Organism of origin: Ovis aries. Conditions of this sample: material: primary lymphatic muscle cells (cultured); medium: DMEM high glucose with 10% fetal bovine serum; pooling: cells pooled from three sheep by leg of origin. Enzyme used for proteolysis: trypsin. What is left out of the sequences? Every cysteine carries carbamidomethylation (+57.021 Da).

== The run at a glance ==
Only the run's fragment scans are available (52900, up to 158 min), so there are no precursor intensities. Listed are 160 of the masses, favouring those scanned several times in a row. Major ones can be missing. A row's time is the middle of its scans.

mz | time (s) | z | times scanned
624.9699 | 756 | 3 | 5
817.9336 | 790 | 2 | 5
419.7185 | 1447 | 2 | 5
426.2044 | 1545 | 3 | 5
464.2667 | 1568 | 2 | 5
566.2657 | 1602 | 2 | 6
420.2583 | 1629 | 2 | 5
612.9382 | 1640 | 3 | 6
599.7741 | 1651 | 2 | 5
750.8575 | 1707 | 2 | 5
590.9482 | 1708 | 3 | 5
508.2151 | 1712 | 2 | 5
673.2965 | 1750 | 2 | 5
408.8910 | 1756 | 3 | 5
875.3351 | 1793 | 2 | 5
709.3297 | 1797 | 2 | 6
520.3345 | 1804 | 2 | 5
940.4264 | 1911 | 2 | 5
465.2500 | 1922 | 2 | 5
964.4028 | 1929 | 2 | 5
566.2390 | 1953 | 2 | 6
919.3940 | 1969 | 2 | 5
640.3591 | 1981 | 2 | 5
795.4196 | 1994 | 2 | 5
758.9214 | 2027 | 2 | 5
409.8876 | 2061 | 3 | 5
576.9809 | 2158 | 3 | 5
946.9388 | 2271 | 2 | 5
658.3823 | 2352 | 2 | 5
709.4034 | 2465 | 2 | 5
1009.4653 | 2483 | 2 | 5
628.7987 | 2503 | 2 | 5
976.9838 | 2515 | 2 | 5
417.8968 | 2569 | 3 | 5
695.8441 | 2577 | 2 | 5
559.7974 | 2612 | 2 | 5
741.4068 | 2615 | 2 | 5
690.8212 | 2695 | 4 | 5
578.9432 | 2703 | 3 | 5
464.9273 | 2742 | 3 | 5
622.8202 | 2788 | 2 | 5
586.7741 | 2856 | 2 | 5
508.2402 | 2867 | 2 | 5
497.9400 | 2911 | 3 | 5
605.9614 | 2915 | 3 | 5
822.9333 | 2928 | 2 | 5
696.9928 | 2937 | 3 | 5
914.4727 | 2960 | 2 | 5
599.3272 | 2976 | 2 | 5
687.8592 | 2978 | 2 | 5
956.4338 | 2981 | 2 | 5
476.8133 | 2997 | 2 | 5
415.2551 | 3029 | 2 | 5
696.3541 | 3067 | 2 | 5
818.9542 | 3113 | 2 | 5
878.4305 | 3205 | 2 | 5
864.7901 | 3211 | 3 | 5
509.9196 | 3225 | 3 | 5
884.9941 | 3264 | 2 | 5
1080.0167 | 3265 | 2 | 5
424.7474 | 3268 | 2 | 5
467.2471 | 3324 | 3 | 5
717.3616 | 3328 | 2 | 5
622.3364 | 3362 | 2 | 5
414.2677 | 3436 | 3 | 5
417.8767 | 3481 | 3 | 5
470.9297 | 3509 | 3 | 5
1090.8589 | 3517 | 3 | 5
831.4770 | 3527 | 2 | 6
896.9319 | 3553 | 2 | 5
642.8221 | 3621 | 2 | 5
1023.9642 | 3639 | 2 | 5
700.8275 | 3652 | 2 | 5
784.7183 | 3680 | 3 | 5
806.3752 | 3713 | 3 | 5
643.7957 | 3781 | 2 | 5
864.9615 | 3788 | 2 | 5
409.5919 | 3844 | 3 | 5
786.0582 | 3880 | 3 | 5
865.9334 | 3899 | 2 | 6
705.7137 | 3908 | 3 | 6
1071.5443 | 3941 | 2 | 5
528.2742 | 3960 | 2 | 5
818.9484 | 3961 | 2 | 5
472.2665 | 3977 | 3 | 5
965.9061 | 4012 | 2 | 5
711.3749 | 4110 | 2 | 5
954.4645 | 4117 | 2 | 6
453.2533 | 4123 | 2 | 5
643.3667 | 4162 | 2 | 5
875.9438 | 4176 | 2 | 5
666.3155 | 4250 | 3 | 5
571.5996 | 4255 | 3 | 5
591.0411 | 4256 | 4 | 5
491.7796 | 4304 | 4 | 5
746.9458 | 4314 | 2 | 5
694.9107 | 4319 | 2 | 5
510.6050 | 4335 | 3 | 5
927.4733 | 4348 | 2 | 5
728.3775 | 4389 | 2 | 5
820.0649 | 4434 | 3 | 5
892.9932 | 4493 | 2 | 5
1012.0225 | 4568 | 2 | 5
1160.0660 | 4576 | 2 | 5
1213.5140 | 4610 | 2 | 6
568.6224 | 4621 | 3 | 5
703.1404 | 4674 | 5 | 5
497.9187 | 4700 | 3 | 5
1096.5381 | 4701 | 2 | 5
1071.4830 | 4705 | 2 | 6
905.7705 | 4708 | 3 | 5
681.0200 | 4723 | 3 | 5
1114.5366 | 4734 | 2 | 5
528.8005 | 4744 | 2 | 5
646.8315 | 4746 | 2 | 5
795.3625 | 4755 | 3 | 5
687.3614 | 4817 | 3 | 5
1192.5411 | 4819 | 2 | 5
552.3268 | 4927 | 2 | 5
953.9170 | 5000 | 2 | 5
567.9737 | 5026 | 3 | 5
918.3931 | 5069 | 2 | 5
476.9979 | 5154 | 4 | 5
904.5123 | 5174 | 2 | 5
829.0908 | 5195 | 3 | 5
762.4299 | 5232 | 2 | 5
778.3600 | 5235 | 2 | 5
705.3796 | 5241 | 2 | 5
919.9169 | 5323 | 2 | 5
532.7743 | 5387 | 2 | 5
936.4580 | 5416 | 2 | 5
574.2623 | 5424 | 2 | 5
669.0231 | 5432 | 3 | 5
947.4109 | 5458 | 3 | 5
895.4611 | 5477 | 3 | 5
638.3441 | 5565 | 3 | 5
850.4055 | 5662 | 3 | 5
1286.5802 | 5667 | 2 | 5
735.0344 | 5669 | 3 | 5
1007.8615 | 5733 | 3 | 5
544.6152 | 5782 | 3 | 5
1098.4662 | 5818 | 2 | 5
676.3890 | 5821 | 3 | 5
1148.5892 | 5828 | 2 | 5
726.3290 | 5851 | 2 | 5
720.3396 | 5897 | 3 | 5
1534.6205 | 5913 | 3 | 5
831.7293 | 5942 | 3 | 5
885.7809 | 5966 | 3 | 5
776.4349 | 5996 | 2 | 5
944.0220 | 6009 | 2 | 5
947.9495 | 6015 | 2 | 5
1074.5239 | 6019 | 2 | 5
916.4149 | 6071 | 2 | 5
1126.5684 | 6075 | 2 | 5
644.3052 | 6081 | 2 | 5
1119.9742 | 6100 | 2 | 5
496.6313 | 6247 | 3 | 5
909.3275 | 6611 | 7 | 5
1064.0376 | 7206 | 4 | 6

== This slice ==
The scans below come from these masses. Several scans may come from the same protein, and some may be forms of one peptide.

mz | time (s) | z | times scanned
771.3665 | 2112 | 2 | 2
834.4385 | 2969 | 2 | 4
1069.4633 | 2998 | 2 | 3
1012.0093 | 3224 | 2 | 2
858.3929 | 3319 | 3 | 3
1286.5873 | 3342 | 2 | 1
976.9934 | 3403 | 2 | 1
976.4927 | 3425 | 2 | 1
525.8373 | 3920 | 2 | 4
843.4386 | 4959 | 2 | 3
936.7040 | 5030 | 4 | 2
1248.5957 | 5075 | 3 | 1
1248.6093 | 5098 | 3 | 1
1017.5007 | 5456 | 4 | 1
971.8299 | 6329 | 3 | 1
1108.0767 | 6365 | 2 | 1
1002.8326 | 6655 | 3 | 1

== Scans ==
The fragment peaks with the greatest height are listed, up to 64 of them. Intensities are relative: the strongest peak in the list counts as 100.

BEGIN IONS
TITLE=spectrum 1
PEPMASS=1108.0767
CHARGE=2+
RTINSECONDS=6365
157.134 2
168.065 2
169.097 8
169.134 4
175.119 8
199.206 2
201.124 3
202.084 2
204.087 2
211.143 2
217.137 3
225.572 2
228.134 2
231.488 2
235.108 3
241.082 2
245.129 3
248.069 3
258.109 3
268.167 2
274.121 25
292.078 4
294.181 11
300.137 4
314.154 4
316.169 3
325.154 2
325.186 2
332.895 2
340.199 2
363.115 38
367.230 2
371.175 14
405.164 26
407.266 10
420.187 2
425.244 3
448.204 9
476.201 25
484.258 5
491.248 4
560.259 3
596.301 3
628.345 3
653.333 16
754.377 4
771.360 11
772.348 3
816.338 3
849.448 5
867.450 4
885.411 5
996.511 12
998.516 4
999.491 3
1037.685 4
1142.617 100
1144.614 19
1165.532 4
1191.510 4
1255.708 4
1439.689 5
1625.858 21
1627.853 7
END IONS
Annotated peaks:
mz,ion
849.448,y7
1142.617,y10 +PPV
1255.708,y11 +I
628.345,y11^2
1625.858,y15
274.121,b2 +IC
405.164,b3 +M
476.201,b4 +A
448.204,a4
169.097,int. PA
211.143,int. IP
292.078,int. CM
294.181,int. PPV
300.137,int. PAM
316.169,int. MAI
363.115,int. CMA
371.175,int. PAMA
407.266,int. IPPV
484.258,int. PAMAI
653.333,int. PPVIMD
Shortlist:
1. ICMAIPAMAIPPVIMDTLEK via the M+1 peak (tentative, 60%)
2. something unlisted (tentative, 40%)
Source protein: Sidoreflexin (JEQ12_011594, A0A835ZM06), if the peptide is right

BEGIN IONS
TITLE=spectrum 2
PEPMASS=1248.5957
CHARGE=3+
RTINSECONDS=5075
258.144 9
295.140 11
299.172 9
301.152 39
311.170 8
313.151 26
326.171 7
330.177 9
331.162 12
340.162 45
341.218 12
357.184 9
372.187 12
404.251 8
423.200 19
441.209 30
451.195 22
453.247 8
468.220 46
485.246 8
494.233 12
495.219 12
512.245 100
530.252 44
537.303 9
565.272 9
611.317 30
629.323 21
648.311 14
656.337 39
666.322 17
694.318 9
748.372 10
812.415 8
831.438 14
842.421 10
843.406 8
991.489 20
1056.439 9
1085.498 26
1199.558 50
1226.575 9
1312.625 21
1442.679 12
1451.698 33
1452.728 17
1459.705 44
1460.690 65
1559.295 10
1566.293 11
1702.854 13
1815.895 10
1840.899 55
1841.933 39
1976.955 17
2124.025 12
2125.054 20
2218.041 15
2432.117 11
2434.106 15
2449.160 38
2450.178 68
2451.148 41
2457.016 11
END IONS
Annotated peaks:
mz,ion
404.251,y4
656.337,y6 +HD
842.421,y7 +W
1085.498,y9 +NE
1199.558,y10 +N
1312.625,y11 +I
1459.705,y12 +F
2125.054,y17
2450.178,y20 +PEV
331.162,b4
530.252,b6 +QA
629.323,b7 +V
648.311,y11-17^2
1442.679,y12-17
313.151,b4-18
441.209,b5-18
512.245,b6-18
611.317,b7-18
258.144,int. AVS
299.172,int. QAV
301.152,int. ATQ
326.171,int. PEV
340.162,int. PNQ
372.187,int. AATQ
423.200,int. HDAV
468.220,int. PNQQ
565.272,int. PNQQP
666.322,int. PTPNQQ
694.318,int. PNQQPE
Shortlist:
1. SAATQAVPTPNQQPEVFYNQIFINNEWHDAVSK (good, 90%)
Source protein: Aldehyde dehydrogenase 2 family member (ALDH2, A0AC11D0X2)

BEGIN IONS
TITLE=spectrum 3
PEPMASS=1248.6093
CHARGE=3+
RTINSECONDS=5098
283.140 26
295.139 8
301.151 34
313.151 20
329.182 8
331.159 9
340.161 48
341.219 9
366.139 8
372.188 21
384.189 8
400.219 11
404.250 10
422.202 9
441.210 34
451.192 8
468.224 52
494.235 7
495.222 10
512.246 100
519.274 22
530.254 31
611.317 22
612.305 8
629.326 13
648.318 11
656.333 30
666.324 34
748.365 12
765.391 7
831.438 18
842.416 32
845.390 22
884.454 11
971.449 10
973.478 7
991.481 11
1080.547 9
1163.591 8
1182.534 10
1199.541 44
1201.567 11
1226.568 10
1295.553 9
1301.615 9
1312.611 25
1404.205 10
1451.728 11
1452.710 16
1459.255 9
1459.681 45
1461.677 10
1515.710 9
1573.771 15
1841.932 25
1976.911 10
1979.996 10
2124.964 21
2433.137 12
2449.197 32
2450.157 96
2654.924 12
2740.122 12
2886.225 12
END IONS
Same precursor as scan 2 and at about the same time. Shared peaks include that scan's b7, y4, y6, y7, y10, y11, y12 and y20.
Annotated peaks:
mz,ion
404.250,y4
519.274,y5 +D
656.333,y6 +H
842.416,y7 +W
971.449,y8 +E
1199.541,y10 +NN
1312.611,y11 +I
1459.681,y12 +F
2124.964,y17
2450.157,y20 +PEV
331.159,b4
530.254,b6 +QA
629.326,b7 +V
1182.534,y10-17
2433.137,y20-17
313.151,b4-18
441.210,b5-18
512.246,b6-18
611.317,b7-18
612.305,b7-17
283.140,int. ATQ-18
301.151,int. ATQ
340.161,int. PNQ
372.188,int. AATQ
400.219,int. TQAV
Shortlist:
1. SAATQAVPTPNQQPEVFYNQIFINNEWHDAVSK (good, 90%)
Source protein: Aldehyde dehydrogenase 2 family member (ALDH2, A0AC11D0X2)

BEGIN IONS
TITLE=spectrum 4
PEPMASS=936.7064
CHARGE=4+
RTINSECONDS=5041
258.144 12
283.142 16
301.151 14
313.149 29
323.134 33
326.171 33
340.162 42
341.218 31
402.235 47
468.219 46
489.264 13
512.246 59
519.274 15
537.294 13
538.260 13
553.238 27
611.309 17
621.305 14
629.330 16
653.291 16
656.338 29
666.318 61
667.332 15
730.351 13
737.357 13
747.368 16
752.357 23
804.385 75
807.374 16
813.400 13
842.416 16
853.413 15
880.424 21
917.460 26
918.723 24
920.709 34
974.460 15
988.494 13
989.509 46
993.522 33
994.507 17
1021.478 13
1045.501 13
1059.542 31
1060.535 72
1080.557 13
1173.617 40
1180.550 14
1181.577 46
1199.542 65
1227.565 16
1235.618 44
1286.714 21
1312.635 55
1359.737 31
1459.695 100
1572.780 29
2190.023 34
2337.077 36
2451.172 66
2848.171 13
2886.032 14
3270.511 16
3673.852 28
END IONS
Same neutral mass as scan 3, at another charge. Recurring here: that scan's b7, y5, y6, y7, y10, y11 and y12.
Annotated peaks:
mz,ion
519.274,y5
656.338,y6 +H
842.416,y7 +W
1199.542,y10 +NNE
1312.635,y11 +I
1459.695,y12 +F
730.351,y12^2
1572.780,y13 +I
629.330,b7
313.149,b4-18
512.246,b6-18
611.309,b7-18
258.144,int. AVS
283.142,int. ATQ-18
301.151,int. ATQ
326.171,int. PEV
340.162,int. PNQ
468.219,int. PNQQ
538.260,int. PTPNQ
553.238,int. FYNQ
666.318,int. PTPNQQ
Shortlist:
1. SAATQAVPTPNQQPEVFYNQIFINNEWHDAVSK (good, 90%)
Source protein: Aldehyde dehydrogenase 2 family member (ALDH2, A0AC11D0X2)

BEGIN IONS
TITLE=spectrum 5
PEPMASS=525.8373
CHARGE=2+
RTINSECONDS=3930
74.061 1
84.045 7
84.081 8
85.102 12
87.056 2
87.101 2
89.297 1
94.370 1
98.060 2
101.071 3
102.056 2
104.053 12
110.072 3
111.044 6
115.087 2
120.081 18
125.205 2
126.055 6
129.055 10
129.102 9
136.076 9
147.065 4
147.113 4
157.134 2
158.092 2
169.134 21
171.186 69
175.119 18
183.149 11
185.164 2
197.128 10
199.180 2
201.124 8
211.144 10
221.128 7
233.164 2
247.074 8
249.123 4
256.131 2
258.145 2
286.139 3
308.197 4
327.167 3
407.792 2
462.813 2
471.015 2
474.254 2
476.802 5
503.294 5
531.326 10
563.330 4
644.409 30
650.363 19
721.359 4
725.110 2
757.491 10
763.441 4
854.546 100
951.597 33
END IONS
Annotated peaks:
mz,ion
175.119,y1 +R
531.326,y5
644.409,y6 +I
757.491,y7 +L
854.546,y8 +P
951.597,y9 +P
197.128,b2 +VP
158.092,y1-17
169.134,a2
183.149,int. PL-28
201.124,int. IS
211.144,int. PL
258.145,int. ISG
308.197,int. PPL
Shortlist:
1. VPPLISGIVR (firm, 99%)
Source protein: Uncharacterized protein (LOC101115083, A0AC11BCS5)

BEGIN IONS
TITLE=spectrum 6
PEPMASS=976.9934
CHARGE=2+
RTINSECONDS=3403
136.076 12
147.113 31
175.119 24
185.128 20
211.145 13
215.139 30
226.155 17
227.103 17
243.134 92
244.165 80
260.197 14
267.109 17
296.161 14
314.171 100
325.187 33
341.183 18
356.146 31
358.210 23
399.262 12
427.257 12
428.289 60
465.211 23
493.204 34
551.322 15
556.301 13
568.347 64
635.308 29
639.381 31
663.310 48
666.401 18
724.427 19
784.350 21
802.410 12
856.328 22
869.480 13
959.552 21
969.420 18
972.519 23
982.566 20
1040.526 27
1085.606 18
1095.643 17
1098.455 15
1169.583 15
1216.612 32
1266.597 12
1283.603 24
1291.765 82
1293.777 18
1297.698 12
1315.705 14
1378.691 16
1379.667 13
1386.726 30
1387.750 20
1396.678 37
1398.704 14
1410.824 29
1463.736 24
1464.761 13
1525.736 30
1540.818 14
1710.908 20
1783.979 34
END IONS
Annotated peaks:
mz,ion
147.113,y1 +K
260.197,y2 +L
428.289,y4 +PA
666.401,y6 +HT
1040.526,y9 +CVD
1169.583,y10 +E
1283.603,y11 +N
1396.678,y12 +L
1525.736,y13 +E
243.134,b2 +LE
314.171,b3 +A
427.257,b4 +L
556.301,b5 +E
1266.597,y11-17
1378.691,y12-18
1379.667,y12-17
296.161,b3-18
215.139,a2
399.262,a4
Shortlist:
1. LEALELNECVDHTPALK via the M+1 peak (firm, 99%)
Source protein: Uncharacterized protein (LOC101115083, A0AC11BCS5)

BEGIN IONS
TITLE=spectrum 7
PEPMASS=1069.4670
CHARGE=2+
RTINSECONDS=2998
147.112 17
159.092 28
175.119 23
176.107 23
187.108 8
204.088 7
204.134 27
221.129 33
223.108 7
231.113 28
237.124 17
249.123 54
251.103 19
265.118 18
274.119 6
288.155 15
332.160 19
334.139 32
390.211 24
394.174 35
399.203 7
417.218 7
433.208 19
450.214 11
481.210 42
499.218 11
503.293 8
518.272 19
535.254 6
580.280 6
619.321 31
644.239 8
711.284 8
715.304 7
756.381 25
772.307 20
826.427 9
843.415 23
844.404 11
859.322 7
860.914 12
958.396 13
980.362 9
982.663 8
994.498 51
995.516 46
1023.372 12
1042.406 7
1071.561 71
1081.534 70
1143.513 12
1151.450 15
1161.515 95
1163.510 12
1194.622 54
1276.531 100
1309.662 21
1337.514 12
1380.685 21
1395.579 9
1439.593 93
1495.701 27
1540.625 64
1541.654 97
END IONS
Annotated peaks:
mz,ion
147.112,y1 +K
204.134,y2 +G
390.211,y3 +W
518.272,y5 +GA
619.321,y6 +T
756.381,y7 +H
843.415,y8 +S
1161.515,y11 +GCT
1276.531,y12 +D
1439.593,y13 +Y
1540.625,y14 +T
249.123,b2 +FT
499.218,b4 +YS
187.108,y2-17
1143.513,y11-18
231.113,b2-18
394.174,b3-18
481.210,b4-18
580.280,b5-18
844.404,b7-18
221.129,a2
223.108,int. YS-28
237.124,int. TY-28
251.103,int. YS
265.118,int. TY
288.155,int. SVT
159.092,imm. W
Shortlist:
1. FTYSVTYDGCTSHTGAWGK (firm, 99%)
Source protein: Collagen type I alpha 1 chain (COL1A1, A0AC11BJI1)

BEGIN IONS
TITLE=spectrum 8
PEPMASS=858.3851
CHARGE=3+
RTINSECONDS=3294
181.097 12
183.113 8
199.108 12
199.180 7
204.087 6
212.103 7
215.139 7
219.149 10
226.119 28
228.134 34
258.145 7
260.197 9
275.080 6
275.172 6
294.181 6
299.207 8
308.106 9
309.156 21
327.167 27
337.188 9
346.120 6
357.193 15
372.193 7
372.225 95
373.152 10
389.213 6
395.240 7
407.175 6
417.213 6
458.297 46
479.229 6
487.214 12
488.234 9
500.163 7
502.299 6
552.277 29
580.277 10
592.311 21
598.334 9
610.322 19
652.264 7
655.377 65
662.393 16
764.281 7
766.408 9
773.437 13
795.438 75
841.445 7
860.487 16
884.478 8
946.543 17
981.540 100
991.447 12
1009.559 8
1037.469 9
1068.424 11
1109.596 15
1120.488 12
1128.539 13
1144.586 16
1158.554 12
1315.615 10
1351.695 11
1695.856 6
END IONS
Annotated peaks:
mz,ion
275.172,y2 +QK
372.225,y3 +P
655.377,y6 +PSV
884.478,y8 +TQ
981.540,y9 +P
1144.586,y10 +Y
407.175,b3 +VFC
652.264,b5 +NM
1068.424,b9
258.145,y2-17
766.408,y7-17
764.281,b6-17
219.149,a2
309.156,int. PTQ-18
327.167,int. PTQ
610.322,int. PTQPSV
Shortlist:
1. VFCNMETGETCVYPTQPSVPQK via the M+1 peak (good, 85%)
2. VFCN(+0.98)METGETCVYPTQPSVPQK (speculative, 5%)
Deamidation and a 13C precursor both add about 1 Da.
Source protein: Collagen type I alpha 1 chain (COL1A1, A0AC11BJI1)

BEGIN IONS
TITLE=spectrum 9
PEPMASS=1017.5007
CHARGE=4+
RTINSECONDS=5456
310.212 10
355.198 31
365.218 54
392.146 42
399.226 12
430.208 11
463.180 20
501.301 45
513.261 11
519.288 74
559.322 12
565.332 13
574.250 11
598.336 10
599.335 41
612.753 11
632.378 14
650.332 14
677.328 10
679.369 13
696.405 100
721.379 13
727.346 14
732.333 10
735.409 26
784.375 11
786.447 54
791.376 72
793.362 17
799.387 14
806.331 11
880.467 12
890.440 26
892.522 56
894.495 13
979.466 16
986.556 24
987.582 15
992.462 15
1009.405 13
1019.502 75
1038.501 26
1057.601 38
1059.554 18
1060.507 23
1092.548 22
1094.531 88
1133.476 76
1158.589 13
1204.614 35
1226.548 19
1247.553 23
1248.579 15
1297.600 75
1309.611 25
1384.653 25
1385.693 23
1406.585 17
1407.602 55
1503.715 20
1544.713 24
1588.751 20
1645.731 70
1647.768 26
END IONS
Annotated peaks:
mz,ion
501.301,y4
735.409,y6 +AY
979.466,y8 +DE
1092.548,y9 +L
1384.653,y11 +EY
1544.713,y12 +C
1645.731,y13 +T
696.405,b7
892.522,b9 +PV
679.369,b7-17
987.582,b10-18
559.322,b11-17^2
310.212,int. LVP
355.198,int. PEK
Shortlist:
1. KNPSGLVPVLETSQGQLICESAITCEYLDEAYPEKK (good, 90%)
Source protein: Uncharacterized protein (LOC101115083, A0AC11BCS5)
Likely also present: DEFAYCLGCFCDLYAK (2+), giving b3 392.146, b4 463.180, y9 1133.476, y11 1406.585

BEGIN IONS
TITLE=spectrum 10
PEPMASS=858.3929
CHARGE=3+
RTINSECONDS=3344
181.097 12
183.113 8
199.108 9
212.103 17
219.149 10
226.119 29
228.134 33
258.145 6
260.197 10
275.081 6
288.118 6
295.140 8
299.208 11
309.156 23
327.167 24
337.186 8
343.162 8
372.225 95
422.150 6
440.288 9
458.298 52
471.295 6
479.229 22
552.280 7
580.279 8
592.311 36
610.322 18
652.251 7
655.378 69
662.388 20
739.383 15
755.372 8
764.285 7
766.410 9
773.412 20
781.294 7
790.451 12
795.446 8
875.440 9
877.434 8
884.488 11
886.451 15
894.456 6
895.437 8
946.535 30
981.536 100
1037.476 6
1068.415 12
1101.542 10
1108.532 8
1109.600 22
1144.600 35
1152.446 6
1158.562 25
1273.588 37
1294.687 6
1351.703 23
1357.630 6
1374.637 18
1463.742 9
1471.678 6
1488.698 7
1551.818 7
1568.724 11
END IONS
Annotated peaks:
mz,ion
372.225,y3 +PQK
471.295,y4 +V
655.378,y6 +PS
884.488,y8 +TQ
981.536,y9 +P
1144.600,y10 +Y
652.251,b5
781.294,b6 +E
1068.415,b9 +TGE
258.145,y2-17
766.410,y7-17
764.285,b6-17
1152.446,b10-17
219.149,a2
288.118,int. ETG
309.156,int. PTQ-18
327.167,int. PTQ
422.150,int. FCN
610.322,int. PTQPSV
Shortlist:
1. VFCNMETGETCVYPTQPSVPQK via the M+1 peak (good, 90%)
Source protein: Collagen type I alpha 1 chain (COL1A1, A0AC11BJI1)

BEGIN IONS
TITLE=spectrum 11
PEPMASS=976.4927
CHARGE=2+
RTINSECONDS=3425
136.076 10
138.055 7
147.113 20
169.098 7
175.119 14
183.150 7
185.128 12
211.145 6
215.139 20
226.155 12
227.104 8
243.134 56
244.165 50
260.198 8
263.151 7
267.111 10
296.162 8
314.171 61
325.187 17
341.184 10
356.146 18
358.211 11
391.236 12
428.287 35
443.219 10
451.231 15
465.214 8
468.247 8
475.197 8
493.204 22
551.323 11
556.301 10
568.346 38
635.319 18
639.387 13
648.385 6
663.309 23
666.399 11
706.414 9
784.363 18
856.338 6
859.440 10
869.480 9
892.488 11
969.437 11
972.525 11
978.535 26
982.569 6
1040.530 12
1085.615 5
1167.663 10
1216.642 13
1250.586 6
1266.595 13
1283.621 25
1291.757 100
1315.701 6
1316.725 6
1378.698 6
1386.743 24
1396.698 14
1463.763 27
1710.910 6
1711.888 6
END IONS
Annotated peaks:
mz,ion
147.113,y1 +K
260.198,y2 +L
428.287,y4 +PA
666.399,y6 +HT
1040.530,y9 +CVD
1283.621,y11 +NE
1396.698,y12 +L
243.134,b2 +LE
314.171,b3 +A
556.301,b5 +LE
648.385,y6-18
1266.595,y11-17
1378.698,y12-18
296.162,b3-18
215.139,a2
443.219,int. EALE
Shortlist:
1. LEALELNECVDHTPALK (firm, 99%)
Source protein: Uncharacterized protein (LOC101115083, A0AC11BCS5)

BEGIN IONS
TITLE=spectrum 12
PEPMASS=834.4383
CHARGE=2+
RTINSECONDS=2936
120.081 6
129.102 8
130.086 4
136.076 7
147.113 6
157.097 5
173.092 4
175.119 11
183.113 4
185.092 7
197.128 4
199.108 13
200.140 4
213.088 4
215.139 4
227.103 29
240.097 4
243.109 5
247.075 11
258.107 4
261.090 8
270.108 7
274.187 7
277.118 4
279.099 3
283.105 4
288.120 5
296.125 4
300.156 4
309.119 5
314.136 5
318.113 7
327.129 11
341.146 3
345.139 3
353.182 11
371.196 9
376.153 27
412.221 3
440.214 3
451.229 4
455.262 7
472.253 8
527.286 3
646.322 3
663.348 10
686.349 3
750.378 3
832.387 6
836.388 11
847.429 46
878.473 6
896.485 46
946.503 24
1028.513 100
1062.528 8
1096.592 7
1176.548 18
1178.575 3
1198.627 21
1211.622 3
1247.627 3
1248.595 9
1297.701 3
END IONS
Annotated peaks:
mz,ion
175.119,y1 +R
832.387,y7
1028.513,y9 +PV
1198.627,y11 +GI
1297.701,y12 +V
371.196,b3 +ELQ
527.286,b5 +VG
353.182,b3-18
215.139,a2
412.221,int. PVTN
Shortlist:
1. ELQVGIPVTNEQGQR (good, 90%)
Source protein: Sidoreflexin (JEQ12_011594, A0A835ZM06)

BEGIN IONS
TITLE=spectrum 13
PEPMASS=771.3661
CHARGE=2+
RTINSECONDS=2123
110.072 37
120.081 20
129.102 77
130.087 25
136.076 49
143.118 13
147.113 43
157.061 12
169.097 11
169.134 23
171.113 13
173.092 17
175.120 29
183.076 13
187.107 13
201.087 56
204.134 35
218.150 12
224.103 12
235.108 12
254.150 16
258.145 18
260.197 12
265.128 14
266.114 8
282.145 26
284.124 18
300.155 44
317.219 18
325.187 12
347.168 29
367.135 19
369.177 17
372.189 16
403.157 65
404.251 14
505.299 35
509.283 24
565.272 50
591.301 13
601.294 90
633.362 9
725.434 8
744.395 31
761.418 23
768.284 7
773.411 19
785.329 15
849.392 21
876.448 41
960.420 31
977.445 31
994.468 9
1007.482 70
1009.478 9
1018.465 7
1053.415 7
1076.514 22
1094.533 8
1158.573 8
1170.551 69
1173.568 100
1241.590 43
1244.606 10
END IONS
Annotated peaks:
mz,ion
147.113,y1 +K
260.197,y2 +L
404.251,y4 +GS
505.299,y5 +T
633.362,y6 +Q
761.418,y7 +Q
876.448,y8 +D
1007.482,y9 +M
1170.551,y10 +Y
1241.590,y11 +A
372.189,b4
129.102,y1-18
130.087,y1-17
744.395,y7-17
284.124,b3-17
258.145,int. SVA
136.076,imm. Y
Shortlist:
1. NSVAYMDQQTGSLK (firm, 99%)
Source protein: Collagen type I alpha 1 chain (COL1A1, A0AC11BJI1)

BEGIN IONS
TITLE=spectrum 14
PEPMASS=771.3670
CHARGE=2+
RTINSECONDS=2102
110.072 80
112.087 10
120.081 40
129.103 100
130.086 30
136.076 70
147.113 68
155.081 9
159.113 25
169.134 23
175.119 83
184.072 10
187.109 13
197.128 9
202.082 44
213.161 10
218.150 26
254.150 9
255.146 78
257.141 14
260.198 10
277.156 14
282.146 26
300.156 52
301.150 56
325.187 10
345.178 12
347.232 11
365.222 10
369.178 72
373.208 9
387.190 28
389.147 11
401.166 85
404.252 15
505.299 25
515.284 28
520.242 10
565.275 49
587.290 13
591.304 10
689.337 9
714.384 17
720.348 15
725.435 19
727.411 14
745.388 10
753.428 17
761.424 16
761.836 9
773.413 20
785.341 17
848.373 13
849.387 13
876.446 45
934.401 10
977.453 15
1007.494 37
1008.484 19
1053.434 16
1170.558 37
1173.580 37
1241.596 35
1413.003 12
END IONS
The same precursor as scan 13 and at about the same time. The peaks in common include that scan's y2, y4, y5, y7, y8, y9, y10 and y11.
Annotated peaks:
mz,ion
147.113,y1 +K
260.198,y2 +L
347.232,y3 +S
404.252,y4 +G
505.299,y5 +T
761.424,y7 +QQ
876.446,y8 +D
1007.494,y9 +M
1170.558,y10 +Y
1241.596,y11 +A
202.082,b2 +NS
301.150,b3 +V
129.103,y1-18
130.086,y1-17
184.072,b2-18
136.076,imm. Y
Shortlist:
1. NSVAYMDQQTGSLK (firm, 99%)
Source protein: Collagen type I alpha 1 chain (COL1A1, A0AC11BJI1)

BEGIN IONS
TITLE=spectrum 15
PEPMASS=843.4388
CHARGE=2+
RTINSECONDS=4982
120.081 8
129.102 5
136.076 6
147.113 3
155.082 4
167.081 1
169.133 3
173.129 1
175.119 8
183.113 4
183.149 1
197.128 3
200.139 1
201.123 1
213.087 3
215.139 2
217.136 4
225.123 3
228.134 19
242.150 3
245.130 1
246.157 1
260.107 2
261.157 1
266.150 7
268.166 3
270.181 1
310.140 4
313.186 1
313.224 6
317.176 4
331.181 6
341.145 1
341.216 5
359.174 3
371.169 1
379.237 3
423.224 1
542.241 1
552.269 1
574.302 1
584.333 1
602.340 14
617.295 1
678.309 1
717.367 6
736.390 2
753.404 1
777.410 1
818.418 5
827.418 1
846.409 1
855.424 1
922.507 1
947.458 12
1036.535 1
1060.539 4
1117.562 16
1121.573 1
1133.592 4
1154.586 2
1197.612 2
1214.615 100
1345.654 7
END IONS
Annotated peaks:
mz,ion
175.119,y1 +R
602.340,y4 +QLW
717.367,y5 +D
846.409,y6 +E
947.458,y7 +T
1060.539,y8 +L
1117.562,y9 +G
1214.615,y10 +P
1345.654,y11 +M
228.134,b3 +AGV
341.216,b4 +I
584.333,y4-18
200.139,a3
313.224,a4
155.082,int. PG
197.128,int. LT-18
215.139,int. LT
217.136,int. IM-28
242.150,int. QL
245.130,int. IM
268.166,int. PGL
270.181,int. GVI
Shortlist:
1. AGVIMPGLTEDQLWR (firm, 99%)
Source protein: Sidoreflexin (JEQ12_011594, A0A835ZM06)

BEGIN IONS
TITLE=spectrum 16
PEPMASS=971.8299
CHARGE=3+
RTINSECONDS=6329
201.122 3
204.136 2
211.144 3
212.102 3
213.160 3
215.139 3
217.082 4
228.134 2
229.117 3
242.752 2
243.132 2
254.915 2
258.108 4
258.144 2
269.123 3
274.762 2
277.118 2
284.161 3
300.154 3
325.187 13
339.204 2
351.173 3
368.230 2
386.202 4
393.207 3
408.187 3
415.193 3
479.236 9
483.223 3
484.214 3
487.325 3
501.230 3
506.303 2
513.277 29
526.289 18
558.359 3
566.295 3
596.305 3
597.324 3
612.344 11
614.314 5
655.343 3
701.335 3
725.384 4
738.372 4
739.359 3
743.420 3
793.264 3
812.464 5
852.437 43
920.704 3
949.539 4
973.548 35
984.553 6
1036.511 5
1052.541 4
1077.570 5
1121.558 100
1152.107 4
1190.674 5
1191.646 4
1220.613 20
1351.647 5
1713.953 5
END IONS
Annotated peaks:
mz,ion
1121.558,y10
1220.613,y11 +V
1351.647,y12 +M
351.173,b3 +NHV
479.236,b4 +Q
739.359,b6 +PY
852.437,b7 +I
1036.511,b9 +PS
386.202,y3-17
566.295,b10-18^2
201.122,int. SI
211.144,int. IP
228.134,int. VQ
229.117,int. LD
300.154,int. LDA
325.187,int. VQP
597.324,int. PSILDA
Shortlist:
1. NHVQPYIPSILDALMVPTSQGFTEVR via the M+1 peak (good, 85%)
2. something unlisted (speculative, 15%)
Source protein: Niban apoptosis regulator 2 (NIBAN2, A0AC11D6W6)

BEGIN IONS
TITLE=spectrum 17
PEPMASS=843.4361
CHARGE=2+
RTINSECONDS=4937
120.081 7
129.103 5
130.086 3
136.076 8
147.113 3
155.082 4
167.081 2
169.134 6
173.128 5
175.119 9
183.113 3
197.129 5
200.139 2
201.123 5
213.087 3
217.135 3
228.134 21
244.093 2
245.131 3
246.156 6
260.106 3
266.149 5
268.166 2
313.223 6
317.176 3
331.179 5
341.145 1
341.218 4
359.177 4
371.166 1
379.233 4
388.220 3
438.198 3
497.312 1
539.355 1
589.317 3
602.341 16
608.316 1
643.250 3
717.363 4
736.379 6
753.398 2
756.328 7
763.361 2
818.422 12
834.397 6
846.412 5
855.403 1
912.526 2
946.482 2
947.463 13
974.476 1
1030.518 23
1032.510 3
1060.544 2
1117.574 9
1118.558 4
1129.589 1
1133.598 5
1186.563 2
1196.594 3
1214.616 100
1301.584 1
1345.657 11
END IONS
Same precursor as scan 15. Recurring here: scan 15's y1, y4, y5, y6, y7, y8, y10 and y11.
Annotated peaks:
mz,ion
175.119,y1 +R
602.341,y4 +QLW
717.363,y5 +D
846.412,y6 +E
947.463,y7 +T
1060.544,y8 +L
1214.616,y10 +PG
1345.657,y11 +M
228.134,b3 +AGV
341.218,b4 +I
200.139,a3
313.223,a4
155.082,int. PG
217.135,int. IM-28
244.093,int. DQ
245.131,int. IM
268.166,int. PGL
Shortlist:
1. AGVIMPGLTEDQLWR (firm, 99%)
Source protein: Sidoreflexin (JEQ12_011594, A0A835ZM06)

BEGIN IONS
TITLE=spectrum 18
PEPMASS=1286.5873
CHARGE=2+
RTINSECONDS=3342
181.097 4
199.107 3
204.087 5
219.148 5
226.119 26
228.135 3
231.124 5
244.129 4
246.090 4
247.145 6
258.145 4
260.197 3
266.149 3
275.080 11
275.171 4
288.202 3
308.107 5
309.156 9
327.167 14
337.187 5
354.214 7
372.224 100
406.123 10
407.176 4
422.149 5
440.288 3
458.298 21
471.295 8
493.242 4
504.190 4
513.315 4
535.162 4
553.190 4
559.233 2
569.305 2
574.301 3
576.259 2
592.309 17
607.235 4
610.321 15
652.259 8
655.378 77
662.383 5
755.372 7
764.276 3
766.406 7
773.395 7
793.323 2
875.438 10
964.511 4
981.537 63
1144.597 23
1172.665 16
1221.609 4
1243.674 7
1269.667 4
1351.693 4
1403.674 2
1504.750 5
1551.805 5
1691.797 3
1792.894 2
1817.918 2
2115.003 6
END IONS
Annotated peaks:
mz,ion
275.171,y2 +QK
372.224,y3 +P
471.295,y4 +V
655.378,y6 +PS
981.537,y9 +PTQ
1144.597,y10 +Y
1243.674,y11 +V
1504.750,y13 +TC
247.145,b2 +VF
407.176,b3 +C
652.259,b5 +NM
258.145,y2-17
354.214,y3-18
766.406,y7-17
964.511,y9-17
504.190,b4-17
764.276,b6-17
219.148,a2
181.097,int. PT-18
199.107,int. PT
226.119,int. QP
246.090,int. NM
275.080,int. CN
308.107,int. FC
309.156,int. PTQ-18
327.167,int. PTQ
406.123,int. CNM
422.149,int. FCN
535.162,int. CNME
553.190,int. FCNM
610.321,int. PTQPSV
Shortlist:
1. VFCNMETGETCVYPTQPSVPQK (good, 90%)
Source protein: Collagen type I alpha 1 chain (COL1A1, A0AC11BJI1)

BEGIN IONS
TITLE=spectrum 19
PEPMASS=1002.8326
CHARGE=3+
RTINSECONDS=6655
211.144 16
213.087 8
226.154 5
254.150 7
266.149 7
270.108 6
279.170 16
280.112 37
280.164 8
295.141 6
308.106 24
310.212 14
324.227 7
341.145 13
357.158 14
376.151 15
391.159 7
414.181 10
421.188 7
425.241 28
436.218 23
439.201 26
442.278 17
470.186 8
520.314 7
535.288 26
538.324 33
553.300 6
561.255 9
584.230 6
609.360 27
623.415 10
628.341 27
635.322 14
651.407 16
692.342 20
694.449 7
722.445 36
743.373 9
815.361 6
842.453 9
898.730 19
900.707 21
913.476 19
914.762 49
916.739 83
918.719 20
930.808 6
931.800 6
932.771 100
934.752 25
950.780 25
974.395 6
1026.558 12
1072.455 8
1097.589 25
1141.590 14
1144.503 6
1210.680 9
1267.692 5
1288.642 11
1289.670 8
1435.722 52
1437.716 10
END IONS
Annotated peaks:
mz,ion
279.170,y2 +FL
439.201,y3 +C
211.144,b2 +LP
324.227,b3 +I
651.407,b6 +IDV
722.445,b7 +A
421.188,y3-18
623.415,a6
694.449,a7
Shortlist:
1. LPIIDVAPLDVGAPDQ(+0.98)EFGFDIGSVCFL via the M+1 peak (speculative, 35%)
2. LPIIDVAPLDVGAPDQEFGFDIGSVCFL via the M+2 peak (speculative, 20%)
3. something unlisted (tentative, 45%)
Deamidation and a 13C precursor both add about 1 Da.
Source protein: Collagen type I alpha 1 chain (COL1A1, A0AC11BJI1), if the peptide is right

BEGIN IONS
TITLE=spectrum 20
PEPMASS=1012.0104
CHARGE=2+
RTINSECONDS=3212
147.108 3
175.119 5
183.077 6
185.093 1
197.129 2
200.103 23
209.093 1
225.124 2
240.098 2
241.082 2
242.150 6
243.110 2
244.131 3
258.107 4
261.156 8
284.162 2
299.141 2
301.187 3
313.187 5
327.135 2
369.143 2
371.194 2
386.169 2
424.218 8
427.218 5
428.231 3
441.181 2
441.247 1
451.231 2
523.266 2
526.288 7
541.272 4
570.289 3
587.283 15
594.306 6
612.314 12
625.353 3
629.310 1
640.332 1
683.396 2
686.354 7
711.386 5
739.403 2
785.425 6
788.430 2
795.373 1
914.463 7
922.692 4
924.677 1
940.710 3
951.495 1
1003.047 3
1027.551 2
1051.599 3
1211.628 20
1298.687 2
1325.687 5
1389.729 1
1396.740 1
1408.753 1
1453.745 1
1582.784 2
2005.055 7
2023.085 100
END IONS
Annotated peaks:
mz,ion
261.156,y2 +NK
424.218,y3 +Y
587.283,y4 +Y
686.354,y5 +V
785.425,y6 +V
914.463,y7 +E
1027.551,y8 +I
1211.628,y10 +PS
1325.687,y11 +N
1453.745,y12 +Q
1582.784,y13 +E
200.103,b2 +AQ
313.187,b3 +I
441.247,b4 +Q
570.289,b5 +E
244.131,y2-17
183.077,b2-17
795.373,b7-17
371.194,int. IQE
386.169,int. QEQ
427.218,int. PSIE
526.288,int. PSIEV
625.353,int. PSIEVV
Shortlist:
1. AQIQEQNPSIEVVYYNK (firm, 99%)
Source protein: Sidoreflexin (JEQ12_011594, A0A835ZM06)

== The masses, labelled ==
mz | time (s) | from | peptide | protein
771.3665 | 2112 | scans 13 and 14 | NSVAYMDQQTGSLK | COL1A1
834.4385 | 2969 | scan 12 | ELQVGIPVTNEQGQR | Sidoreflexin (A0A835ZM06)
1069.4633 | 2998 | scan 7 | FTYSVTYDGCTSHTGAWGK | COL1A1
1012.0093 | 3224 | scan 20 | AQIQEQNPSIEVVYYNK | Sidoreflexin (A0A835ZM06)
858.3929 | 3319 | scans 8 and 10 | VFCNMETGETCVYPTQPSVPQK via the M+1 peak | COL1A1
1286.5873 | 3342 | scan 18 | VFCNMETGETCVYPTQPSVPQK | COL1A1
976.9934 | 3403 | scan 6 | LEALELNECVDHTPALK via the M+1 peak | Uncharacterized protein (A0AC11BCS5)
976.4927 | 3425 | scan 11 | LEALELNECVDHTPALK | Uncharacterized protein (A0AC11BCS5)
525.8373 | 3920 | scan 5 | VPPLISGIVR | Uncharacterized protein (A0AC11BCS5)
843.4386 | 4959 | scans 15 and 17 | AGVIMPGLTEDQLWR | Sidoreflexin (A0A835ZM06)
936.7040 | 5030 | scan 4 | SAATQAVPTPNQQPEVFYNQIFINNEWHDAVSK | ALDH2
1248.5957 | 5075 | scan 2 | SAATQAVPTPNQQPEVFYNQIFINNEWHDAVSK | ALDH2
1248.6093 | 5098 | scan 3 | SAATQAVPTPNQQPEVFYNQIFINNEWHDAVSK | ALDH2
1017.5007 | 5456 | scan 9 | KNPSGLVPVLETSQGQLICESAITCEYLDEAYPEKK | Uncharacterized protein (A0AC11BCS5)
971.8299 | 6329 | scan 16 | NHVQPYIPSILDALMVPTSQGFTEVR via the M+1 peak | NIBAN2
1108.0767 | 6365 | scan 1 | ICMAIPAMAIPPVIMDTLEK via the M+1 peak (uncertain) | Sidoreflexin (A0A835ZM06), if the peptide is right
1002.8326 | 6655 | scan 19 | LPIIDVAPLDVGAPDQ(+0.98)EFGFDIGSVCFL via the M+1 peak (only a guess) | COL1A1, if the peptide is right

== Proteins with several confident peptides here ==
- Scans 5, 6, 9 and 11: 3 peptides of Uncharacterized protein (LOC101115083, A0AC11BCS5). These scans cover residues 66-101, 123-132 and 184-200 of its 241 residues.
- Scans 7, 8, 10, 13, 14 and 18: 3 peptides of Collagen type I alpha 1 chain (COL1A1, A0AC11BJI1). These scans cover residues 1288-1309, 1371-1384 and 1405-1423 of its 1463 residues. Scan 19 may belong here too.
- Scans 12, 15, 17 and 20: 3 peptides of Sidoreflexin (JEQ12_011594, A0A835ZM06). These scans cover residues 66-80, 210-224 and 314-330 of its 332 residues. Scan 1 may belong here too.